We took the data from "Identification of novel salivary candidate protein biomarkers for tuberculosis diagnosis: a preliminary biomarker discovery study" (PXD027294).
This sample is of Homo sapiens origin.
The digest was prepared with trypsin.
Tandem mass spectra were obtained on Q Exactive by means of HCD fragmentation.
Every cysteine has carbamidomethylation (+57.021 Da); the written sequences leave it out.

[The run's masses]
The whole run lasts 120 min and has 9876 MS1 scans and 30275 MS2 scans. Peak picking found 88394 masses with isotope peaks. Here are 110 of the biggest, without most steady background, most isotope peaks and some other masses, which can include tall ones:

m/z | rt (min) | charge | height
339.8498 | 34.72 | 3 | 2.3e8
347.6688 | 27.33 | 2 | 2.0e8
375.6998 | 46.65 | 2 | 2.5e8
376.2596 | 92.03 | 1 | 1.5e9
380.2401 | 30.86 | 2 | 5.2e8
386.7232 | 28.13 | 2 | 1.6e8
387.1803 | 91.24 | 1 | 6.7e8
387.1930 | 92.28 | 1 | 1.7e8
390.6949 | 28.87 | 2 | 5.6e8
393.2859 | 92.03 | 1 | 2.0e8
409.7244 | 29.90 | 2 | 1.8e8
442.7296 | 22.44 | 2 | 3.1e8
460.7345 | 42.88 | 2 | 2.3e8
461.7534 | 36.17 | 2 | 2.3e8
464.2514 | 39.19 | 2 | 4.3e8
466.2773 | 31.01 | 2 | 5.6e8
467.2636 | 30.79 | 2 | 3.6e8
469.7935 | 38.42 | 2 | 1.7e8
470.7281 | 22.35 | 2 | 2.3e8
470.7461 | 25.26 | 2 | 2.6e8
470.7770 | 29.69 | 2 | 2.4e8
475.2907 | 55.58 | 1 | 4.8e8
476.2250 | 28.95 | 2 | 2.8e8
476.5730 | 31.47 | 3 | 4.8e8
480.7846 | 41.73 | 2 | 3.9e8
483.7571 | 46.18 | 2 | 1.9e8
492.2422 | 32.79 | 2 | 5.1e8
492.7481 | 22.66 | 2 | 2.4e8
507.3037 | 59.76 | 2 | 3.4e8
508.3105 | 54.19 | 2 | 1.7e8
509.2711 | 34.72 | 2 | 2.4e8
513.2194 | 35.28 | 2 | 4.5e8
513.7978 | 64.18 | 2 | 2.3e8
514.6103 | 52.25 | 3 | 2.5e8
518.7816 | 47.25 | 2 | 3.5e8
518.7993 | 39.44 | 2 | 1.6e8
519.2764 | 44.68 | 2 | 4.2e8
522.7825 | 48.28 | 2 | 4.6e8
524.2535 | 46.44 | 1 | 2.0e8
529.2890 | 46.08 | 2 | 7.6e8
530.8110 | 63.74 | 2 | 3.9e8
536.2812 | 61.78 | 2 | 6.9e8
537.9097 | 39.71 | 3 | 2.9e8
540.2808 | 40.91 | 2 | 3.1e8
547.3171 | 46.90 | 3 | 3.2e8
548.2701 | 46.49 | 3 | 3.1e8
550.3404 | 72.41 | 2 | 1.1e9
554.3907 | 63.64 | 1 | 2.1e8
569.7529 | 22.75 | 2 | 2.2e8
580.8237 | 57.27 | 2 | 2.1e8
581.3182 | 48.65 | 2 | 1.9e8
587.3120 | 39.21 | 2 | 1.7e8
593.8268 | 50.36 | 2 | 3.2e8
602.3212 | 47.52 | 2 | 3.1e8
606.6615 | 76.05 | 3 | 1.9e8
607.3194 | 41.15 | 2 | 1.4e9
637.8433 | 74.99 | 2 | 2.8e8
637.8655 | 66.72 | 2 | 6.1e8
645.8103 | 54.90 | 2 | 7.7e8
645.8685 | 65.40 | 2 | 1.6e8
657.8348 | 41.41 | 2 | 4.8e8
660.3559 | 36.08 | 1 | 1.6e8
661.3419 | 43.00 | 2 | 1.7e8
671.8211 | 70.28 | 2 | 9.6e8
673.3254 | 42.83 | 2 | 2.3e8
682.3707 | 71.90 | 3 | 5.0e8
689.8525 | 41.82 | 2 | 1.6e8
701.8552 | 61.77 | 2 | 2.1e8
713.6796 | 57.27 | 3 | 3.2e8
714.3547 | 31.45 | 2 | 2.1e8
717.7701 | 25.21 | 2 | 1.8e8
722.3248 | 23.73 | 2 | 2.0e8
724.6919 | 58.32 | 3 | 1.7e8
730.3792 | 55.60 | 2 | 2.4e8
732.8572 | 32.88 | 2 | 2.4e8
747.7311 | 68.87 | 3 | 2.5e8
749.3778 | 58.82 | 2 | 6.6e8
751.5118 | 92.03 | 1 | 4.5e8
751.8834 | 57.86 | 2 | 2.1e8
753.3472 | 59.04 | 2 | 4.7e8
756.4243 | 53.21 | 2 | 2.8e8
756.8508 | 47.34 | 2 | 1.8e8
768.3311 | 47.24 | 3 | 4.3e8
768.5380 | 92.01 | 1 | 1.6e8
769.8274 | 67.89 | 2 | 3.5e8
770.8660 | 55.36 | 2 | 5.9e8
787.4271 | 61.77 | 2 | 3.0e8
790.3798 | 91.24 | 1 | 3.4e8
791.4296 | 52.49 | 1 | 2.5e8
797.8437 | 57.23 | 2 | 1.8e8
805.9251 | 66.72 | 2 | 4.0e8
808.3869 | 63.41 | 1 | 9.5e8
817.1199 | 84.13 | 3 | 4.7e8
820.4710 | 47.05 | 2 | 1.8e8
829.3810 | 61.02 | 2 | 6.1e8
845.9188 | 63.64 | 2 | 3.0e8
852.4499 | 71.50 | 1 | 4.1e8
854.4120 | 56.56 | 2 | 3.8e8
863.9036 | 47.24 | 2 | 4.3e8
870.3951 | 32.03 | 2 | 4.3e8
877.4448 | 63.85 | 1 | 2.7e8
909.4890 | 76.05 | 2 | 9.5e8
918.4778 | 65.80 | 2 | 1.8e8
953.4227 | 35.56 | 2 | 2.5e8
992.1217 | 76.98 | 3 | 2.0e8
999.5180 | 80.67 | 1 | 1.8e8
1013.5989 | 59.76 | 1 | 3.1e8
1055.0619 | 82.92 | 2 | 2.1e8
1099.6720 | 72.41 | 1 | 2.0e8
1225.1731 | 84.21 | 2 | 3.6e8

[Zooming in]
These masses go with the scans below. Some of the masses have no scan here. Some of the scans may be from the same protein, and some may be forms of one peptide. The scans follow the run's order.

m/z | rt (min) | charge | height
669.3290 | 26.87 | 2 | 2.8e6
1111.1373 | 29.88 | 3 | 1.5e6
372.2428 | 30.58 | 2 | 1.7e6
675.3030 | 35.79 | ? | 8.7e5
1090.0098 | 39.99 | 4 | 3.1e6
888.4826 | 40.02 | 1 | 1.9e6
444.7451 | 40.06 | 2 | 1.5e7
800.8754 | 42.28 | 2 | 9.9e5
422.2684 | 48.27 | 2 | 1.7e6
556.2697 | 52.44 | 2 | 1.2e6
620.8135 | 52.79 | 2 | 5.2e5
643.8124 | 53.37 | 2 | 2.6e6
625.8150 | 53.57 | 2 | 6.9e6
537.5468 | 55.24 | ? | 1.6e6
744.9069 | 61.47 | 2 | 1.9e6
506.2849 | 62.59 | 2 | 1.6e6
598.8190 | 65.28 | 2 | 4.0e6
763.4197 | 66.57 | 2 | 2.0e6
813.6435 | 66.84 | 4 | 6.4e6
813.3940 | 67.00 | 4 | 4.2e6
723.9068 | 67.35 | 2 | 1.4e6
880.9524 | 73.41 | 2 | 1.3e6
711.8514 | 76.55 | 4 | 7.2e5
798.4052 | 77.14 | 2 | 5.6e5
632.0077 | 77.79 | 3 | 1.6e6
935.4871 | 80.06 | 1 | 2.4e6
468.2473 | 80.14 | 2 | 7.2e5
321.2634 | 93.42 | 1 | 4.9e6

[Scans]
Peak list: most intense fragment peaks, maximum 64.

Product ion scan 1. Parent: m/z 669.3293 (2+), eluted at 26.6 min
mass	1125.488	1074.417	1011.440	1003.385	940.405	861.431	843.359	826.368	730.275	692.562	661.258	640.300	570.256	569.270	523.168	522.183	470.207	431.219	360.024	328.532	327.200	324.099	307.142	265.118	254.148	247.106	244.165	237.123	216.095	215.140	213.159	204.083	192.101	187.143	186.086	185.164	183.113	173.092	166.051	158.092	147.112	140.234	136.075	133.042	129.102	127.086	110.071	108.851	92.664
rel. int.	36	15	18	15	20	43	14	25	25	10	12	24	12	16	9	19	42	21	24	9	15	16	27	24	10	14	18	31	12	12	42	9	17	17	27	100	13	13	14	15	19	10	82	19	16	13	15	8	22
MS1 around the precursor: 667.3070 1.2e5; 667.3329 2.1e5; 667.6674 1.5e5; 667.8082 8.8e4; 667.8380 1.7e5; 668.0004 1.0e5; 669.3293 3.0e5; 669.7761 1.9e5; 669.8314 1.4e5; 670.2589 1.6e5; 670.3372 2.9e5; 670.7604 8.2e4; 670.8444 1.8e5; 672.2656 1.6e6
Candidates, best first:
1. LVNANGEAVYCK | very high
Protein: Catalase (CAT, P04040)
Fragment assignments: y1-H2O at 129.102, Imm-C(cam) at 133.042, Imm-Y at 136.075, y1 at 147.112, internal NA-CO at 158.092, a2 at 185.164, internal NA at 186.086, b2 at 213.159, y2 at 307.142, internal YC at 324.099, b3 at 327.200, y3 at 470.207, y4 at 569.270, y5 at 640.300, y7 at 826.368, y8 at 940.405, y9 at 1011.440, y10 at 1125.488

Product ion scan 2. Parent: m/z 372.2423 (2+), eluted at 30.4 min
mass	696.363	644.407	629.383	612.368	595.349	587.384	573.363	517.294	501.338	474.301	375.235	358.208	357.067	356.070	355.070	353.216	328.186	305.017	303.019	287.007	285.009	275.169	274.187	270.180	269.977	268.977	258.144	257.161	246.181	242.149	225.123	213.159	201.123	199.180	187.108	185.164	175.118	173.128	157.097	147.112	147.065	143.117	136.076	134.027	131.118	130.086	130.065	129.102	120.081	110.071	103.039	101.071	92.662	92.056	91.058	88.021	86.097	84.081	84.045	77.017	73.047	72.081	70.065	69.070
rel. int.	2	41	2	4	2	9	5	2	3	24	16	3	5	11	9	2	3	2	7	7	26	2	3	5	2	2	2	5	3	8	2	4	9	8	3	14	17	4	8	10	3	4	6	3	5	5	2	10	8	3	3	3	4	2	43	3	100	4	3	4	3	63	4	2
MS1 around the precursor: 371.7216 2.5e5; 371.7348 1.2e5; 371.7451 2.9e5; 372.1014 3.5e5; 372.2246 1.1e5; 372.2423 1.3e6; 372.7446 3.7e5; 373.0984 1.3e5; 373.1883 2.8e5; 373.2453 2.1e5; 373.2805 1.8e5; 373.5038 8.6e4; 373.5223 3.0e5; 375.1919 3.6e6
Candidates, best first:
1. LVGVSLR | moderate
Protein: Tyrosine-protein kinase receptor TYRO3 (TYRO3, Q06418), if the peptide is right
Fragment assignments: Imm-V at 72.081, Imm-L/I at 86.097, internal VG-CO at 129.102, internal VG at 157.097, internal SL-CO at 173.128, y1 at 175.118, a2 at 185.164, internal VS at 187.108, internal SL at 201.123, b2 at 213.159, y5-H2O 2+ at 257.161, b3 at 270.180, y3-NH3 at 358.208, y3 at 375.235, y4 at 474.301

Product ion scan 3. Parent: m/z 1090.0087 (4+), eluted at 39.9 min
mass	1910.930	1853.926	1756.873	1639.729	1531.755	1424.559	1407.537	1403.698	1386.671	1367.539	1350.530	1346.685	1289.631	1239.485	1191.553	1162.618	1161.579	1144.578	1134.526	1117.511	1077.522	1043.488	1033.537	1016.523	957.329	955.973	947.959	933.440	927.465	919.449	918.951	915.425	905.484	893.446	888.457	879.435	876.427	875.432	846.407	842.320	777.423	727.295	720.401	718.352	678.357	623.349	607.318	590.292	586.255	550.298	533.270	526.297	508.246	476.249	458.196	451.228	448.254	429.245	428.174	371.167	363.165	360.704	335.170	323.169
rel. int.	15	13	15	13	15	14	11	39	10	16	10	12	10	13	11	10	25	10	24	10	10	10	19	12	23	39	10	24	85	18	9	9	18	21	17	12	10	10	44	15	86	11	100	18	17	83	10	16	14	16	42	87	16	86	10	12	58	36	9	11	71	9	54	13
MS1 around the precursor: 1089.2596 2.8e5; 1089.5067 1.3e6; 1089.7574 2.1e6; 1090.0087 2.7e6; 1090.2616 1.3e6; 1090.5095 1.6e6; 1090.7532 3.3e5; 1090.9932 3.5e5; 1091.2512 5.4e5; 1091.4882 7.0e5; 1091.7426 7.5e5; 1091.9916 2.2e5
Candidates, best first:
1. NTMILEICTRYRGDQDATMSILDISMM[+15.9949]TGFAPDTDDLK at M+2 | very low
2. NTMILEICTRYRGDQDATMSILDISM[+15.9949]MTGFAPDTDDLK at M+2 | very low
3. NTM[+15.9949]ILEICTRYRGDQDATMSILDISMMTGFAPDTDDLK at M+2 | very low
Protein: Complement C3 (C3, P01024), if the peptide is right
Fragment assignments, assuming the first: y19 2+ at 1043.488, y15-H2O at 1639.729

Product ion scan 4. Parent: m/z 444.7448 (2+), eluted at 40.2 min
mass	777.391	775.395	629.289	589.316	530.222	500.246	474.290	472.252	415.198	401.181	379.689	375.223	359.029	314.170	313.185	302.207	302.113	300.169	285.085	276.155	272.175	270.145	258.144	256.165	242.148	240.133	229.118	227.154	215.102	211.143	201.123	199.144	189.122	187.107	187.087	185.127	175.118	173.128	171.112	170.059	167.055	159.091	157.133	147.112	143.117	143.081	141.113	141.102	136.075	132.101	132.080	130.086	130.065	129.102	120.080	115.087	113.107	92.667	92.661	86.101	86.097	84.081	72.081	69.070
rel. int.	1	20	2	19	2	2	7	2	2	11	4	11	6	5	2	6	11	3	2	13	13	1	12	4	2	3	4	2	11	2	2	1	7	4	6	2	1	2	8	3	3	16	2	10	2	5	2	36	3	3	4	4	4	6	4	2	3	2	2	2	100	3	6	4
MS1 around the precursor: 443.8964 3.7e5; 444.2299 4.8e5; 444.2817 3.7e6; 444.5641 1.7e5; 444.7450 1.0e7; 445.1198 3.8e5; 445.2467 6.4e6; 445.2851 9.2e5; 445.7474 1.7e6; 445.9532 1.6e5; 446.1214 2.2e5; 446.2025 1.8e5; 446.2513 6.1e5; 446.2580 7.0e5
Candidates, best first:
1. IWDVVEK | very high
Protein: Complement C3 (C3, P01024)
Fragment assignments: Imm-V at 72.081, Imm-K-NH3 at 84.081, Imm-L/I at 86.097, y1-H2O at 129.102, y1-NH3 at 130.086, y1 at 147.112, Imm-W at 159.091, internal DV-CO at 187.107, internal VV at 199.144, internal VE-CO at 201.123, internal DV at 215.102, internal VE at 229.118, y2-H2O at 258.144, a2 at 272.175, y2 at 276.155, b2 at 300.169, internal WD at 302.113, internal DVV at 314.170, y3 at 375.223, y6-NH3 2+ at 379.689, internal WDV at 401.181, b3 at 415.198, y4 at 474.290, internal WDVV at 500.246, y5 at 589.316, y6 at 775.395

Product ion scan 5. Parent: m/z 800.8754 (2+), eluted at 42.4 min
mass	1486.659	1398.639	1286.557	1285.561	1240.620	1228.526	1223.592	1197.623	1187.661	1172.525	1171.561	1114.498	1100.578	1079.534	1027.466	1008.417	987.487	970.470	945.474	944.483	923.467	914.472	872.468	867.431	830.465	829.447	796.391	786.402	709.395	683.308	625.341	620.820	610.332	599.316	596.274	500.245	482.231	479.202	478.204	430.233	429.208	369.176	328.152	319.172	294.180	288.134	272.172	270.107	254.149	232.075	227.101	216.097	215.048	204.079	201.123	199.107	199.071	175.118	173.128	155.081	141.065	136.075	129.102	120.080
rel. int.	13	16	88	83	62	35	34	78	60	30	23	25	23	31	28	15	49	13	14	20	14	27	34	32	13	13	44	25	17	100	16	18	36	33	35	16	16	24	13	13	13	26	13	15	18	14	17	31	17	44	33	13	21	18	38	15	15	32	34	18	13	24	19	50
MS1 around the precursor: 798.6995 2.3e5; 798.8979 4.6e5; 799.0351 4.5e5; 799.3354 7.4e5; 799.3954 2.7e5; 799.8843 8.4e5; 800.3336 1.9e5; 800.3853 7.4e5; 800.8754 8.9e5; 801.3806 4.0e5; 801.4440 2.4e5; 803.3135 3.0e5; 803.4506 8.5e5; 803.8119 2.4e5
Candidates, best first:
1. ACEPGVDYVYK[+43.0058]TR | high
Protein: Complement C3 (C3, P01024)
Fragment assignments: Imm-Y at 136.075, y1 at 175.118, a2 at 204.079, b2 at 232.075, internal PGV at 254.149, internal PGVD at 369.176, y3-NH3 at 430.233, y4 at 610.332, y10 2+ at 620.820, y5 at 709.395, y6 at 872.468, y7-NH3 at 970.470, y7 at 987.487, y10-NH3 at 1223.592, y10 at 1240.620

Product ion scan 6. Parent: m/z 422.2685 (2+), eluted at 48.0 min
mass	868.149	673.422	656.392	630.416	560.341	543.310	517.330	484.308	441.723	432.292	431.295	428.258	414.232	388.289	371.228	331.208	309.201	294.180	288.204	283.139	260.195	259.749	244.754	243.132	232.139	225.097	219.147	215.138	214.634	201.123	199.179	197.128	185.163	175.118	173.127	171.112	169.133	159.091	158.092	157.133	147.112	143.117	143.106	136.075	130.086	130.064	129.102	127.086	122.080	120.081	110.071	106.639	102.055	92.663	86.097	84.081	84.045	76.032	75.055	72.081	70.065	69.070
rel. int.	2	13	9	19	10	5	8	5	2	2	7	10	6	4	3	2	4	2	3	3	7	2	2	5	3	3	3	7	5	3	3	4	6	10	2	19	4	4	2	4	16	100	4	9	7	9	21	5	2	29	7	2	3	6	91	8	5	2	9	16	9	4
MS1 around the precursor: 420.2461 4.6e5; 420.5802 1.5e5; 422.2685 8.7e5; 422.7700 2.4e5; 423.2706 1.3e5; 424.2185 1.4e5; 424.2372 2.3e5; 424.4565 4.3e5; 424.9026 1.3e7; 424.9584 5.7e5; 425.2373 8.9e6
Candidates, best first:
1. GILEK[+43.0058]LK | high
Protein: BPI fold-containing family A member 2 (BPIFA2, Q96DR5) (or a close relative)
Fragment assignments: Imm-E-H2O at 84.045, Imm-K-NH3 at 84.081, Imm-L/I at 86.097, Imm-E at 102.055, y1-H2O at 129.102, y1-NH3 at 130.086, a2 at 143.117, y1 at 147.112, b2 at 171.112, internal LE-CO at 215.138, internal LE at 243.132, y2 at 260.195, internal LEK[+43.0058] at 414.232, y3 at 431.295, y4-NH3 at 543.310, y4 at 560.341, y5-NH3 at 656.392, y5 at 673.422

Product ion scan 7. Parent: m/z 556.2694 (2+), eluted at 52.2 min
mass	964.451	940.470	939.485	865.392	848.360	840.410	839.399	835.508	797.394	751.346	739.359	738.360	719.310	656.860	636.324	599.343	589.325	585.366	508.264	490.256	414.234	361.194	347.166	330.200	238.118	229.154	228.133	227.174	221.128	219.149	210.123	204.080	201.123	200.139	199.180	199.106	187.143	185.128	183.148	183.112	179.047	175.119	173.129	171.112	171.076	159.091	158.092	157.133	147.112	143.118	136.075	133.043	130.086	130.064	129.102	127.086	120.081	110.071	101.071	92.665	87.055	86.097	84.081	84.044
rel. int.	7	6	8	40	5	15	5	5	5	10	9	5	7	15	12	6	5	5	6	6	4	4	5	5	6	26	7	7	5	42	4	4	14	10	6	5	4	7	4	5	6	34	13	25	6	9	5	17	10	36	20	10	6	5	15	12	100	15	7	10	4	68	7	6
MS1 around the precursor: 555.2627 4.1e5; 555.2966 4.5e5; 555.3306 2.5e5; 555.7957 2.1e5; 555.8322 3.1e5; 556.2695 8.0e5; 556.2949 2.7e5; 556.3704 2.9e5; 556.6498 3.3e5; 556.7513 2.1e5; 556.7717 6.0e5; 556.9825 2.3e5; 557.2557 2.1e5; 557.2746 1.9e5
Candidates, best first:
1. FVNDQFWR | very high
Protein: Neutrophil collagenase (MMP8, P22894)
Fragment assignments: Imm-Q-NH3 at 84.044, Imm-N at 87.055, Imm-Q at 101.071, Imm-F at 120.081, y1-NH3 at 158.092, Imm-W at 159.091, y1 at 175.119, a2 at 219.149, y3-H2O at 490.256, y3 at 508.264, y4 at 636.324, b6 at 751.346, y6-NH3 at 848.360, y6 at 865.392, y7 at 964.451

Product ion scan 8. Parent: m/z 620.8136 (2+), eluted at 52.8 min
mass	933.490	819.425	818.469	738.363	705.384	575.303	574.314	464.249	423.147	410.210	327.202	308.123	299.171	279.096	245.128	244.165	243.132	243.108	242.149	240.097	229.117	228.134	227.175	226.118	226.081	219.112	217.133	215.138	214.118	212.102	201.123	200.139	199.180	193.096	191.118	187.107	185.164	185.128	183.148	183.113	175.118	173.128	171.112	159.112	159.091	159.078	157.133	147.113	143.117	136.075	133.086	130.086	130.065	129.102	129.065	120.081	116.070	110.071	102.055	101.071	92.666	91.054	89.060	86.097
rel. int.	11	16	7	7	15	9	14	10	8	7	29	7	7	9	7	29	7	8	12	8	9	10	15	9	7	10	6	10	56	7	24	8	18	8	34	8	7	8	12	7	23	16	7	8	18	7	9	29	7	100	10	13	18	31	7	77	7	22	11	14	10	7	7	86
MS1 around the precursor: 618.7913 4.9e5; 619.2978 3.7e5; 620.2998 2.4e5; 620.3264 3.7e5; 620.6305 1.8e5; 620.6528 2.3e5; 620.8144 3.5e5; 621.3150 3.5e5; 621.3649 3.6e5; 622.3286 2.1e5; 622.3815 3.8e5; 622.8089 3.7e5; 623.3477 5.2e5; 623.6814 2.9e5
Candidates, best first:
1. SGYDILQGYPK | very high
Protein: Neutrophil collagenase (MMP8, P22894)
Fragment assignments: Imm-L/I at 86.097, Imm-Q at 101.071, y1-H2O at 129.102, y1-NH3 at 130.086, Imm-Y at 136.075, y1 at 147.113, y2 at 244.165, internal LQG at 299.171, b3 at 308.123, b4 at 423.147, y4 at 464.249, y6 at 705.384, y7 at 818.469, y8 at 933.490

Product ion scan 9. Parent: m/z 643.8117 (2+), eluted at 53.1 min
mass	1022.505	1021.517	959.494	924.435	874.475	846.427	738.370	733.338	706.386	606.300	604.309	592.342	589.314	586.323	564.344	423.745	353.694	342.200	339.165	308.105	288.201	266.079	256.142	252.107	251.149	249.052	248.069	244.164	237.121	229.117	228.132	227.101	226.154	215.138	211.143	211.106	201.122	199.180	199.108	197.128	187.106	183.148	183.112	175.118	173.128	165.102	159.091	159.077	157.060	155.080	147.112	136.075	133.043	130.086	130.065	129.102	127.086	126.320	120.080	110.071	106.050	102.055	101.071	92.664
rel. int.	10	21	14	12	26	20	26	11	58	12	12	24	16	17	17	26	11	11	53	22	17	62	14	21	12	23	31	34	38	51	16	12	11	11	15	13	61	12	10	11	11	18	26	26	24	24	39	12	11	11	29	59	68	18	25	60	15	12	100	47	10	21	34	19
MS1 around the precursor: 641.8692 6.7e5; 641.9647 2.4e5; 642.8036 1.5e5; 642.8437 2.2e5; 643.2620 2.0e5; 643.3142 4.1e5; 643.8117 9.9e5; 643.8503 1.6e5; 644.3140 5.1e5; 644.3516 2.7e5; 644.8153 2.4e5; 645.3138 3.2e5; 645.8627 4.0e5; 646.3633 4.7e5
Candidates, best first:
1. VELLHNPAFCS | very high
Protein: Complement C3 (C3, P01024)
Fragment assignments: Imm-E at 102.055, y1 at 106.050, Imm-H at 110.071, Imm-F at 120.080, Imm-C(cam) at 133.043, a2 at 201.122, b2-H2O at 211.106, b2 at 229.117, y2-H2O at 248.069, y2 at 266.079, b3 at 342.200, b6 2+ at 353.694, a5 at 564.344, b5 at 592.342, b6 at 706.386, b8 at 874.475

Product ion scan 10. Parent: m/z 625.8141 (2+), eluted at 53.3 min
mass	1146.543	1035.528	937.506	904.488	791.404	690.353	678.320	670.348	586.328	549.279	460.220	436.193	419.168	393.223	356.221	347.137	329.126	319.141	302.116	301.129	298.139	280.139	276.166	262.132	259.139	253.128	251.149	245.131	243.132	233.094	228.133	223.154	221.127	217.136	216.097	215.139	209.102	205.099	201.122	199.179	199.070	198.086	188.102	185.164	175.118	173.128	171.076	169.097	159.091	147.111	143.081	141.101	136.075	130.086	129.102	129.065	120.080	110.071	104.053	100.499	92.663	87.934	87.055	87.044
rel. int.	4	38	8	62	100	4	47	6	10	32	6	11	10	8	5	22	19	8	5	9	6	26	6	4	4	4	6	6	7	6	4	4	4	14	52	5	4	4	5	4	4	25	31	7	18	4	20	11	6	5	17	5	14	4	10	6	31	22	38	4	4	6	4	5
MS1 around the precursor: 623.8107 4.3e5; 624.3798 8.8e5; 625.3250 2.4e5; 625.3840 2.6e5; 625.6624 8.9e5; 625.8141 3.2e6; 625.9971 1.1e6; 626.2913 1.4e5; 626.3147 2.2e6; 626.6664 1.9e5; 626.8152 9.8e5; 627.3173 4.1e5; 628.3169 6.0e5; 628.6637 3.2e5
Candidates, best first:
1. NTMILEICTR | very high
Protein: Complement C3 (C3, P01024)
Fragment assignments: a1 at 87.055, Imm-M at 104.053, y1 at 175.118, a2 at 188.102, b2-H2O at 198.086, b2-NH3 at 199.070, internal TM-CO at 205.099, internal LE-CO at 215.139, b2 at 216.097, internal MI-CO at 217.136, internal TM at 233.094, internal LE at 243.132, internal MI at 245.131, y2-NH3 at 259.139, y2 at 276.166, a3 at 319.141, b3-H2O at 329.126, b3 at 347.137, y3-NH3 at 419.168, y3 at 436.193, b4 at 460.220, y4 at 549.279, y5 at 678.320, y6 at 791.404, y7 at 904.488, y8 at 1035.528

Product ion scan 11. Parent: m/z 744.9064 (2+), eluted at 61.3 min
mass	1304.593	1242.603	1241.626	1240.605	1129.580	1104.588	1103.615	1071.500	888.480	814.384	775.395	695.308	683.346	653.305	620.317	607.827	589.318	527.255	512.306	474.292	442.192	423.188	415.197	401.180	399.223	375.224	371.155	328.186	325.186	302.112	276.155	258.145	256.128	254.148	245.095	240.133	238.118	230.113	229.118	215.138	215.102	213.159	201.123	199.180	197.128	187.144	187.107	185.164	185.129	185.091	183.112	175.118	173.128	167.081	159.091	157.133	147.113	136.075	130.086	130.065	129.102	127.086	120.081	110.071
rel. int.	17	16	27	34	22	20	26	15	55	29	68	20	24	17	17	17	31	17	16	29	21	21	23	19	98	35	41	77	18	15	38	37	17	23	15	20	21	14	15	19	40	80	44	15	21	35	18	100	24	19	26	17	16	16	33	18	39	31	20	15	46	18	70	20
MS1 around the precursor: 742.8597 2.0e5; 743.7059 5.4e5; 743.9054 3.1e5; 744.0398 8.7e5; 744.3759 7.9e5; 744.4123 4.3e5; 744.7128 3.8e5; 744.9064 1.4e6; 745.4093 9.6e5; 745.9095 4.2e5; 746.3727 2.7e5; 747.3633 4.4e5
Relative to scan 4, the neutral mass is about 600.32 Da heavier. The peaks in common include that scan's y1, y2, y3, y4, y5 and y6.
Candidates, best first:
1. LTQSK[+43.0058]IWDVVEK | high
Protein: Complement C3 (C3, P01024)
Fragment assignments: y1-H2O at 129.102, y1-NH3 at 130.086, y1 at 147.113, Imm-W at 159.091, a2 at 187.144, b2-H2O at 197.128, b2 at 215.138, y2-H2O at 258.145, y2 at 276.155, b3-H2O at 325.186, internal VVE at 328.186, y3 at 375.224, internal WDV at 401.180, internal IWD at 415.197, y4 at 474.292, y5 at 589.318, y6 at 775.395, y7 at 888.480, y9-NH3 at 1129.580

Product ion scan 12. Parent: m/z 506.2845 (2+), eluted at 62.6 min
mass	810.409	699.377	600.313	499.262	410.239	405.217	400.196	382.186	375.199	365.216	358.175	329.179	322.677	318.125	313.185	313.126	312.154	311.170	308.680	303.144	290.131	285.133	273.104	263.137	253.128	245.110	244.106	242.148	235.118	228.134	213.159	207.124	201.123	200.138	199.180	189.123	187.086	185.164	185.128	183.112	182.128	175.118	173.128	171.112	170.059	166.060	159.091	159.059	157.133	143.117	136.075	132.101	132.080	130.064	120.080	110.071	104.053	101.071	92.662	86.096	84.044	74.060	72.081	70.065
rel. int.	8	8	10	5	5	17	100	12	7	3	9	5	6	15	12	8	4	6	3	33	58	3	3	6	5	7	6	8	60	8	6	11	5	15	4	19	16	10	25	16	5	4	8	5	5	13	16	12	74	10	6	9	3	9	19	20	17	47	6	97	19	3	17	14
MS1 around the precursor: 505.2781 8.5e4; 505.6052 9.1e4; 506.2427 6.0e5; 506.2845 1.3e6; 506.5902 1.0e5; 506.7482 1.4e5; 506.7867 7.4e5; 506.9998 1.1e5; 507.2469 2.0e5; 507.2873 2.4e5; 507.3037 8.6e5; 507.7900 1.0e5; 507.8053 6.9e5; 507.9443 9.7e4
Candidates, best first:
1. ALQVTVPHF | very high
Protein: BPI fold-containing family B member 2 (BPIFB2, Q8N4F0)
Fragment assignments: Imm-P at 70.065, Imm-V at 72.081, Imm-T at 74.060, Imm-Q-NH3 at 84.044, Imm-L/I at 86.096, Imm-Q at 101.071, Imm-H at 110.071, Imm-F at 120.080, a2 at 157.133, internal VT-CO at 173.128, internal VT-H2O at 183.112, b2 at 185.128, internal QV-CO at 200.138, internal VT at 201.123, internal PH-CO at 207.124, internal QV at 228.134, internal PH at 235.118, internal LQ at 242.148, y2-H2O at 285.133, y2 at 303.144, internal QVT-H2O at 311.170, b3 at 313.185, internal QVT at 329.179, y3-H2O at 382.186, y3 at 400.196, y7-H2O 2+ at 405.217, y4 at 499.262, y5 at 600.313, y6 at 699.377, y7-NH3 at 810.409

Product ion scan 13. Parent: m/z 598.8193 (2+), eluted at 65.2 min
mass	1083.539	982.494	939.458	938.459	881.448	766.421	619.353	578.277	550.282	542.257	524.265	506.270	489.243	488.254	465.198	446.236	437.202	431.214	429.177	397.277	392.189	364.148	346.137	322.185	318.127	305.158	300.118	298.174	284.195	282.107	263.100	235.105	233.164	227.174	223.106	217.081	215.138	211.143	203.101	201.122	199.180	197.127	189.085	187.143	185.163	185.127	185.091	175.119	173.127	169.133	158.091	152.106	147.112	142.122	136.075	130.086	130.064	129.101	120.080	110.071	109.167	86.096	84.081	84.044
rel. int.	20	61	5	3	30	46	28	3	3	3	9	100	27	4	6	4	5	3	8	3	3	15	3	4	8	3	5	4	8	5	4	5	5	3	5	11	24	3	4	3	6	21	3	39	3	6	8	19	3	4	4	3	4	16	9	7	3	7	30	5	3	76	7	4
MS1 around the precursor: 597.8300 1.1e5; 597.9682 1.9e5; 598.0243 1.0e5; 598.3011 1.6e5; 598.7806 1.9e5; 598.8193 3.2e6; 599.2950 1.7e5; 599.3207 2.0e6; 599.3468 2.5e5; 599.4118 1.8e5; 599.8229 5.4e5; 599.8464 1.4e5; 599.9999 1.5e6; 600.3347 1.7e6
Candidates, best first:
1. ITTDFIPSFR | very high
Protein: Complement C3 (C3, P01024)
Fragment assignments: Imm-L/I at 86.096, Imm-F at 120.080, y1-NH3 at 158.091, y1 at 175.119, internal PS at 185.091, a2 at 187.143, internal TD-CO at 189.085, b2-H2O at 197.127, internal TT at 203.101, internal IP at 211.143, b2 at 215.138, internal TD at 217.081, internal SF at 235.105, internal DF at 263.100, b3-H2O at 298.174, internal TTD-H2O at 300.118, y2-NH3 at 305.158, internal TTD at 318.127, y2 at 322.185, internal TDF-H2O at 346.137, internal TDF at 364.148, y3-NH3 at 392.189, b4 at 431.214, internal TTDF at 465.198, y4-H2O at 488.254, y4-NH3 at 489.243, y4 at 506.270, a5 at 550.282, b5 at 578.277, y5 at 619.353, y6 at 766.421, y7 at 881.448, y8 at 982.494, y9 at 1083.539

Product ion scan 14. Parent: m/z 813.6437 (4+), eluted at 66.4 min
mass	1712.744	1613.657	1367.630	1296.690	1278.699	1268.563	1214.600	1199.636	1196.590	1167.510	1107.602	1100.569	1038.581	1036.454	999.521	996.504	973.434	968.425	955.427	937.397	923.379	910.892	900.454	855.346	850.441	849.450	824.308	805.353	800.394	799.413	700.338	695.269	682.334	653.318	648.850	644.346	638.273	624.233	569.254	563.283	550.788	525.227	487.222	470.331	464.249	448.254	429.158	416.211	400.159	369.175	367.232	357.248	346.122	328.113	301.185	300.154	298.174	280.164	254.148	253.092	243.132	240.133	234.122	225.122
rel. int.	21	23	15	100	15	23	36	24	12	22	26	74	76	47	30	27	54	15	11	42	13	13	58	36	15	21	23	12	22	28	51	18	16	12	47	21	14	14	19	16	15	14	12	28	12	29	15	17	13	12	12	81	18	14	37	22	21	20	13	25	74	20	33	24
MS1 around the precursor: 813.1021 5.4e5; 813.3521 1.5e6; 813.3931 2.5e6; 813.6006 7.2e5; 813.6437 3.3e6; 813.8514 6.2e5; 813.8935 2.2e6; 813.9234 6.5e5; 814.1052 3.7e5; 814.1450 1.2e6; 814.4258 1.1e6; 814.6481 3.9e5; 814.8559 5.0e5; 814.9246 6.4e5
Candidates, best first:
1. LESEETMVLEAHDAQGDVPVTVTVHDFPGK at M+1 | high
Protein: Complement C3 (C3, P01024)
Fragment assignments: b2-H2O at 225.122, b2 at 243.132, internal PVT-H2O at 280.164, internal PVT at 298.174, y3 at 301.185, internal ESE-H2O at 328.113, internal ESE at 346.122, internal GDVP at 369.175, internal HDF at 400.159, y4 at 448.254, y10 2+ at 550.788, y5 at 563.283, y12 2+ at 648.850, y6-H2O at 682.334, y6 at 700.338, y7 at 799.413, y8 at 900.454, y9 at 999.521, y10 at 1100.569, y11 at 1199.636, y12 at 1296.690

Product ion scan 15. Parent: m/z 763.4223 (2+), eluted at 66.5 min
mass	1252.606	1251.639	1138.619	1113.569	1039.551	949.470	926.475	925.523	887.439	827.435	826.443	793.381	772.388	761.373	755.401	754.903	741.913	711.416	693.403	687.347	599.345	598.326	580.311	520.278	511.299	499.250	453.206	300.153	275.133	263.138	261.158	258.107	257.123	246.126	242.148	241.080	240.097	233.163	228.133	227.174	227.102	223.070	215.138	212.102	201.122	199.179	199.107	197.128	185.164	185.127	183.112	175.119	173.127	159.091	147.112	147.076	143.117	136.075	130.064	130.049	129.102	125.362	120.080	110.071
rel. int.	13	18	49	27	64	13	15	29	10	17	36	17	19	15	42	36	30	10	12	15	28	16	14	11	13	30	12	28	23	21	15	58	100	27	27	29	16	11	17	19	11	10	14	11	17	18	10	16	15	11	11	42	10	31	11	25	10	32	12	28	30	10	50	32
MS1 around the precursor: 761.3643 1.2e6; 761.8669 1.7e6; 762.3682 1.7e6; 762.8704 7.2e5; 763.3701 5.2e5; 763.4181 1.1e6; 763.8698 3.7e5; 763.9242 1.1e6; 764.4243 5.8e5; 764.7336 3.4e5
Candidates, best first:
1. IFIHSLDVNVIQQ | very high
Protein: BPI fold-containing family A member 2 (BPIFA2, Q96DR5)
Fragment assignments: Imm-H at 110.071, Imm-F at 120.080, y1-NH3 at 130.049, y1 at 147.076, a2 at 233.163, y2-H2O at 257.123, y2-NH3 at 258.107, b2 at 261.158, y2 at 275.133, internal HSLD at 453.206, b4 at 511.299, b9 2+ at 520.278, b5 at 598.326, b6-H2O at 693.403, b6 at 711.416, precursor-NH3 2+ at 754.903, precursor-NH3 2+ iso1 at 755.401, b7 at 826.443, b9 at 1039.551, b10 at 1138.619

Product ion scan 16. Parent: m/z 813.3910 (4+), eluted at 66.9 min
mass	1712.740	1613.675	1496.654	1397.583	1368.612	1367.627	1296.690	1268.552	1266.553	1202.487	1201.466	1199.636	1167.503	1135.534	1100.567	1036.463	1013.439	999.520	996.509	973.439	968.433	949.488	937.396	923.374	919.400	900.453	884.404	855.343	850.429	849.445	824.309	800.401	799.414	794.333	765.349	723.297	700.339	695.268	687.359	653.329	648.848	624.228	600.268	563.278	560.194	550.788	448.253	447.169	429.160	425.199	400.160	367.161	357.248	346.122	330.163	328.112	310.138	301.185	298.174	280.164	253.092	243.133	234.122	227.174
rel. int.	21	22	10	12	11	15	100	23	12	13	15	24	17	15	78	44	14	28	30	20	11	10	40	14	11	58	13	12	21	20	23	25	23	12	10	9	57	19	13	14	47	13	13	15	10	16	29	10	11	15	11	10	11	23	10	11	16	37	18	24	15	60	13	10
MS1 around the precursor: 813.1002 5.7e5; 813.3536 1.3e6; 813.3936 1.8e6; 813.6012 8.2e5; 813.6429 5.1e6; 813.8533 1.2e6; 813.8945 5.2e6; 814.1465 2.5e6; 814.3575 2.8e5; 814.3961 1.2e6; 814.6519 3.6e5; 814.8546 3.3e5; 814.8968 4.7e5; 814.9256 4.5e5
Candidates, best first:
1. LESEETMVLEAHDAQGDVPVTVTVHDFPGK | high
Protein: Complement C3 (C3, P01024)
Fragment assignments: b2 at 243.133, internal HD at 253.092, internal PVT-H2O at 280.164, internal PVT at 298.174, y3 at 301.185, internal ESE-H2O at 328.112, b3 at 330.163, internal ESE at 346.122, internal HDF at 400.160, internal SEET at 447.169, y4 at 448.253, y10 2+ at 550.788, y5 at 563.278, y12 2+ at 648.848, y6 at 700.339, y7 at 799.414, y8 at 900.453, b8 at 919.400, y9 at 999.520, y10 at 1100.567, y11 at 1199.636, y12 at 1296.690

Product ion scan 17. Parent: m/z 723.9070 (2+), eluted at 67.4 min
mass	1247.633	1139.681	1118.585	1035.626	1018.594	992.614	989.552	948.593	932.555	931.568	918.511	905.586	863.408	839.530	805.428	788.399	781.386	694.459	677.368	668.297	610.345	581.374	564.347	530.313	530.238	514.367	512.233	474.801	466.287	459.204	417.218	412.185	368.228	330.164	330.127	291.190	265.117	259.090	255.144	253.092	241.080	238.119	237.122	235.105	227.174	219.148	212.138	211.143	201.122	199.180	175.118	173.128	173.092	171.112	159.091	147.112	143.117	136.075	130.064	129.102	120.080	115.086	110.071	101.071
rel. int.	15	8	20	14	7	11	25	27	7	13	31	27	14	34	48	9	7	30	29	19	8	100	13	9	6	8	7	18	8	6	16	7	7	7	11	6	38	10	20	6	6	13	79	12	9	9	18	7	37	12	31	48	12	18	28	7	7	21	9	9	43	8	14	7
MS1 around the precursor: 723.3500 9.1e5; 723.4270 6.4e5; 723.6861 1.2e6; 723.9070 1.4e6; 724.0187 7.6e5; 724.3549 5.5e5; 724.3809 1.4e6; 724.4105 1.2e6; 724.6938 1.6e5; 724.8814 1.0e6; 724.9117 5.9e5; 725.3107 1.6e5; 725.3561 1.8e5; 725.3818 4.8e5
Candidates, best first:
1. TYFSPR[+0.9840]IPPLVR | high
Protein: Ly6/PLAUR domain-containing protein 3 (LYPD3, O95274)
Fragment assignments: Imm-F at 120.080, Imm-Y at 136.075, y1 at 175.118, a2 at 237.122, b2 at 265.117, internal PR[+0.9840]I at 368.228, b3 at 412.185, y8-NH3 2+ at 466.287, y8 2+ at 474.801, y5-NH3 at 564.347, y5 at 581.374, y6 at 694.459, y8-NH3 at 931.568, y8 at 948.593, y9-NH3 at 1018.594, y9 at 1035.626

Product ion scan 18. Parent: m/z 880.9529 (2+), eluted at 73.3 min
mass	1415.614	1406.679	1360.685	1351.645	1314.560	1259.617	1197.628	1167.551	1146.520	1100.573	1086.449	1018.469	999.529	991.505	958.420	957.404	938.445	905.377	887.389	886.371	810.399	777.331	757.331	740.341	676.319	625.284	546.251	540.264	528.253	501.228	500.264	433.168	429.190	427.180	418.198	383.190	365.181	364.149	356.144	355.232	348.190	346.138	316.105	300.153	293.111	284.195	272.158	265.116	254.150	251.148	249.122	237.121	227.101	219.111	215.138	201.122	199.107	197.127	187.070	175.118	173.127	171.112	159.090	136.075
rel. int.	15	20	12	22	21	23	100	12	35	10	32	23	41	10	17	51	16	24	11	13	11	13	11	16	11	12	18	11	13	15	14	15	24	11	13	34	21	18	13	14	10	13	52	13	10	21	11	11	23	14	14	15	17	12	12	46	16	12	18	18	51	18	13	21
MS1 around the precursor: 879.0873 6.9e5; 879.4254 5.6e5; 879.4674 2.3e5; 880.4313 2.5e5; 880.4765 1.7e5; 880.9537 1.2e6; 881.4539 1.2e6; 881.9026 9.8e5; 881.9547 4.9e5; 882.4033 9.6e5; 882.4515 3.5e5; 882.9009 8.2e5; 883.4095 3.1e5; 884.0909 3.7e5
Candidates, best first:
1. GLLAFIQLQQCAQDR | high
Protein: Ly6/PLAUR domain-containing protein 3 (LYPD3, O95274)
Fragment assignments: b2 at 171.112, y1 at 175.118, b3 at 284.195, b4 at 355.232, y3 at 418.198, y8-NH3 2+ at 501.228, y6 at 777.331, y7 at 905.377, y8 at 1018.469, y9 at 1146.520, y10 at 1259.617, y11 at 1406.679

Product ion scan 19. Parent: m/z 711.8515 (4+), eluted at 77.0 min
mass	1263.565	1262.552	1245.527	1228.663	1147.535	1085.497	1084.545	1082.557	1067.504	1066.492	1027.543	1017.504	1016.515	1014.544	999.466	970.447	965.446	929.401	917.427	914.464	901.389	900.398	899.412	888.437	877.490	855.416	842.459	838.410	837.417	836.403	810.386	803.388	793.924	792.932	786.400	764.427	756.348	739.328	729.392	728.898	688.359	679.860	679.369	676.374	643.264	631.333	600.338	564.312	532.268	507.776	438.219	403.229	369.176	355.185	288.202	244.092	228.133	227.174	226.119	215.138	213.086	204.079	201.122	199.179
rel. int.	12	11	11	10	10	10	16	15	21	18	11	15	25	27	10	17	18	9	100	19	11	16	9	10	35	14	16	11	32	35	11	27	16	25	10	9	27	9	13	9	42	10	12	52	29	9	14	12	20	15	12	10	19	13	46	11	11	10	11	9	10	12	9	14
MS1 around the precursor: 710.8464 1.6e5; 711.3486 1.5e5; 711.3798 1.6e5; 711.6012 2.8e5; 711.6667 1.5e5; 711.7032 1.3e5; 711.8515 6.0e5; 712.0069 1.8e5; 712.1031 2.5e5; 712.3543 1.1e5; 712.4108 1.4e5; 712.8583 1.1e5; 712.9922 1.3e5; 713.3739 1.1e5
Candidates, best first:
1. CAPGVDVCTEAVGAVETIHGQFSLAVR at M+1 | high
Protein: Ly6/PLAUR domain-containing protein 3 (LYPD3, O95274)
Fragment assignments: a2 at 204.079, y9 2+ at 507.776, y10 2+ at 564.312, y12 2+ at 679.369, y13 2+ at 728.898, y14 2+ at 764.427, y15 2+ at 792.932, y16 2+ at 842.459, y8 at 877.490, y9 at 1014.544, b21-H2O 2+ at 1067.504, y11 at 1228.663

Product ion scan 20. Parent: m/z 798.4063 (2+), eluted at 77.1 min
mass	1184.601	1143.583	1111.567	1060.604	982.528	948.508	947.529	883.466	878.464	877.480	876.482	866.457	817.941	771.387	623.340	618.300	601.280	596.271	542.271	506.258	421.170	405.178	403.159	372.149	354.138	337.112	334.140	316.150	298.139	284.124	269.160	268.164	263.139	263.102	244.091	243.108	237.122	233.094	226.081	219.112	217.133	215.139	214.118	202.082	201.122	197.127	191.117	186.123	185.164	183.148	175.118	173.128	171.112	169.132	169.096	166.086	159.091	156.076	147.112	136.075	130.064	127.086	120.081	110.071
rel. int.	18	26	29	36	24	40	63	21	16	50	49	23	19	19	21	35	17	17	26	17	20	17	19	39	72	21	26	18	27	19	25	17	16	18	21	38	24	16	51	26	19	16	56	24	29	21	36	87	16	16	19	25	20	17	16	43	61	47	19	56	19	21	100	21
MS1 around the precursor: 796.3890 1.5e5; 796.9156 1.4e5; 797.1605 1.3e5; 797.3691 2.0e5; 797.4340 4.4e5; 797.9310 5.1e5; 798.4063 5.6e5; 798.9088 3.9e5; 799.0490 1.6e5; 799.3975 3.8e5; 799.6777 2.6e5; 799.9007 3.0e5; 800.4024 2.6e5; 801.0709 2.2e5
Candidates, best first:
1. ENQLEVLEVSWLH | very high
Protein: Leucine-rich alpha-2-glycoprotein (LRG1, P02750)
Fragment assignments: Imm-H at 110.071, y1 at 156.076, Imm-W at 159.091, b2-H2O at 226.081, b2 at 244.091, y2 at 269.160, internal EVS-H2O at 298.139, internal EVS at 316.150, b3-H2O at 354.138, b3 at 372.149, y4 at 542.271, b5-H2O at 596.271, y7 at 883.466, y8 at 982.528, y9 at 1111.567

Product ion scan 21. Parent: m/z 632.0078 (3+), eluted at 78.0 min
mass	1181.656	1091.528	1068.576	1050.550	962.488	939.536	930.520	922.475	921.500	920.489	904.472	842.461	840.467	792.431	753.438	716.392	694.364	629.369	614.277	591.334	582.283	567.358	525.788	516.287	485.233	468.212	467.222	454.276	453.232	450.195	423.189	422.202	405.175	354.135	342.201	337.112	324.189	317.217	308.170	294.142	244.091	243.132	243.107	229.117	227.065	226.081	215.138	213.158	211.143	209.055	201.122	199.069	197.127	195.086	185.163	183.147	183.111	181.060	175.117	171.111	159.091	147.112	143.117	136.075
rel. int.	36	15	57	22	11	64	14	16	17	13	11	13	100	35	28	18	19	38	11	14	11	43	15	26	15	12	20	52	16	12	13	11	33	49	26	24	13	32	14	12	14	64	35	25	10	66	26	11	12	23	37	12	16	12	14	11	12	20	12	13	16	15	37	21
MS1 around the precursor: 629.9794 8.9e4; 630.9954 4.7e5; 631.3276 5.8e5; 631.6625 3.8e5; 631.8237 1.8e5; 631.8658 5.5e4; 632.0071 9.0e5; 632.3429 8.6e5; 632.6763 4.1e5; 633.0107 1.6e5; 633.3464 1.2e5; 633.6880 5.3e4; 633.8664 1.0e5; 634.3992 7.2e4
Compared with scan 20, the neutral mass is about 298.20 Da heavier. Shared peaks include that scan's b2. Moved by the same mass: that scan's y1 to 454.276 (y4 here), y2 to 567.358 (y5 here), y4 to 840.467 (y7 here), y7 to 1181.656 (y10 here).
Candidates, best first:
1. ENQLEVLEVSWLHGLK | very high
Protein: Leucine-rich alpha-2-glycoprotein (LRG1, P02750)
Fragment assignments: internal GL-CO at 143.117, y1 at 147.112, Imm-W at 159.091, internal GL at 171.111, internal VL-CO at 185.163, internal HG at 195.086, internal EV-CO at 201.122, internal VL at 213.158, internal LE-CO at 215.138, b2-H2O at 226.081, b2-NH3 at 227.065, internal EV at 229.117, internal NQ at 243.107, internal LE at 243.132, b2 at 244.091, internal LHG at 308.170, y3 at 317.217, internal LEV-H2O at 324.189, internal LEV at 342.201, b3-H2O at 354.135, y4 at 454.276, b4-H2O at 467.222, b4 at 485.233, y9-H2O 2+ at 525.788, y5 at 567.358, y10 2+ at 591.334, b5 at 614.277, y6 at 753.438, y7 at 840.467, y8 at 939.536, y9 at 1068.576, y10 at 1181.656

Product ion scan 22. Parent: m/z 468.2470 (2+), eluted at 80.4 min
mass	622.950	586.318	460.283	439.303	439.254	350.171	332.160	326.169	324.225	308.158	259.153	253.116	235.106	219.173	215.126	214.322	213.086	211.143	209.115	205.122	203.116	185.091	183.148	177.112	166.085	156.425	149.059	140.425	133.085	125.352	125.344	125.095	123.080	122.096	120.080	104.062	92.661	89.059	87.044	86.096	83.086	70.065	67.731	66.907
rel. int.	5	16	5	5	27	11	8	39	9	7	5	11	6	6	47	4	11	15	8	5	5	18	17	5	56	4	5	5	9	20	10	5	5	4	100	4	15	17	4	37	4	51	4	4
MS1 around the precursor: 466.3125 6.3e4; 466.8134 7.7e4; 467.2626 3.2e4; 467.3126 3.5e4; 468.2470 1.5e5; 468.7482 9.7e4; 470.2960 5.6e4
Candidates, best first:
1. DPILFPSF | very high
Protein: Catalase (CAT, P04040)
Fragment assignments: Imm-P at 70.065, Imm-L/I at 86.096, Imm-F at 120.080, y1 at 166.085, internal PI-CO at 183.148, a2 at 185.091, internal PI at 211.143, b2 at 213.086, y2-H2O at 235.106, y2 at 253.116, b3-H2O at 308.158, internal PIL at 324.225, b3 at 326.169, y3-H2O at 332.160, y3 at 350.171, b4 at 439.254, b5 at 586.318

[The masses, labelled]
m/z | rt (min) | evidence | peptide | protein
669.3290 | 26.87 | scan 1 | LVNANGEAVYCK | CAT
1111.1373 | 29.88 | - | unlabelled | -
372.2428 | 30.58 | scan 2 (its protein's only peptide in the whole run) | LVGVSLR (uncertain) | TYRO3, if the peptide is right (rests on one peptide)
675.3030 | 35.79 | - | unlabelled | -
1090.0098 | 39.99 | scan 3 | NTMILEICTRYRGDQDATMSILDISMM[+15.9949]TGFAPDTDDLK at M+2 (only a guess) | C3, if the peptide is right
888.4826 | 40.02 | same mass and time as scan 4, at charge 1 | IWDVVEK | C3
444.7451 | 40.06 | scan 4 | IWDVVEK | C3
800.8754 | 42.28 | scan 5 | ACEPGVDYVYK[+43.0058]TR | C3
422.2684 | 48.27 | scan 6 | GILEK[+43.0058]LK | BPIFA2 (or a close relative)
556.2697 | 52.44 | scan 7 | FVNDQFWR | MMP8
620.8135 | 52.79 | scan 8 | SGYDILQGYPK | MMP8
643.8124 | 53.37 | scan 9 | VELLHNPAFCS | C3
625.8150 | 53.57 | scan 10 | NTMILEICTR | C3
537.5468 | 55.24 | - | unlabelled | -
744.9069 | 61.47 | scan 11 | LTQSK[+43.0058]IWDVVEK | C3
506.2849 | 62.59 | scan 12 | ALQVTVPHF | BPIFB2
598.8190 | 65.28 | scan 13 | ITTDFIPSFR | C3
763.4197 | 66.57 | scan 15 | IFIHSLDVNVIQQ | BPIFA2
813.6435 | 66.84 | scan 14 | LESEETMVLEAHDAQGDVPVTVTVHDFPGK at M+1 | C3
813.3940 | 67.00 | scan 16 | LESEETMVLEAHDAQGDVPVTVTVHDFPGK | C3
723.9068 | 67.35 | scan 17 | TYFSPR[+0.9840]IPPLVR | LYPD3
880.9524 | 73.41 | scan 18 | GLLAFIQLQQCAQDR | LYPD3
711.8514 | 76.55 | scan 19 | CAPGVDVCTEAVGAVETIHGQFSLAVR at M+1 | LYPD3
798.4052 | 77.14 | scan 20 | ENQLEVLEVSWLH | LRG1
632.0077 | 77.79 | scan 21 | ENQLEVLEVSWLHGLK | LRG1
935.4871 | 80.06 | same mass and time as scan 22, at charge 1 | DPILFPSF | CAT
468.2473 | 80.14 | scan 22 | DPILFPSF | CAT
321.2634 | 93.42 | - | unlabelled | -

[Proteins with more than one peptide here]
- Scans 1 and 22: 2 peptides of Catalase (CAT, P04040). These scans cover residues 157-164 and 222-233 of its 527 residues.
- Scans 4, 5, 9, 10, 11, 13, 14 and 16: 7 peptides of Complement C3 (C3, P01024). These scans cover residues 36-65, 521-530, 611-622, 864-874, 1382-1391 and 1536-1548 of its 1663 residues. Scan 3 may belong here too.
- Scans 6 and 15: 2 peptides of BPI fold-containing family A member 2 (BPIFA2, Q96DR5). These scans cover residues 53-59 and 222-234 of its 249 residues. 1 of the peptides could also come from a close relative.
- Scans 7 and 8: 2 peptides of Neutrophil collagenase (MMP8, P22894). These scans cover residues 353-363 and 390-397 of its 467 residues.
- Scans 17, 18 and 19: 3 peptides of Ly6/PLAUR domain-containing protein 3 (LYPD3, O95274). These scans cover residues 54-80, 98-112 and 229-240 of its 346 residues.
- Scans 20 and 21: 2 peptides of Leucine-rich alpha-2-glycoprotein (LRG1, P02750). These scans cover residues 149-164 of its 347 residues.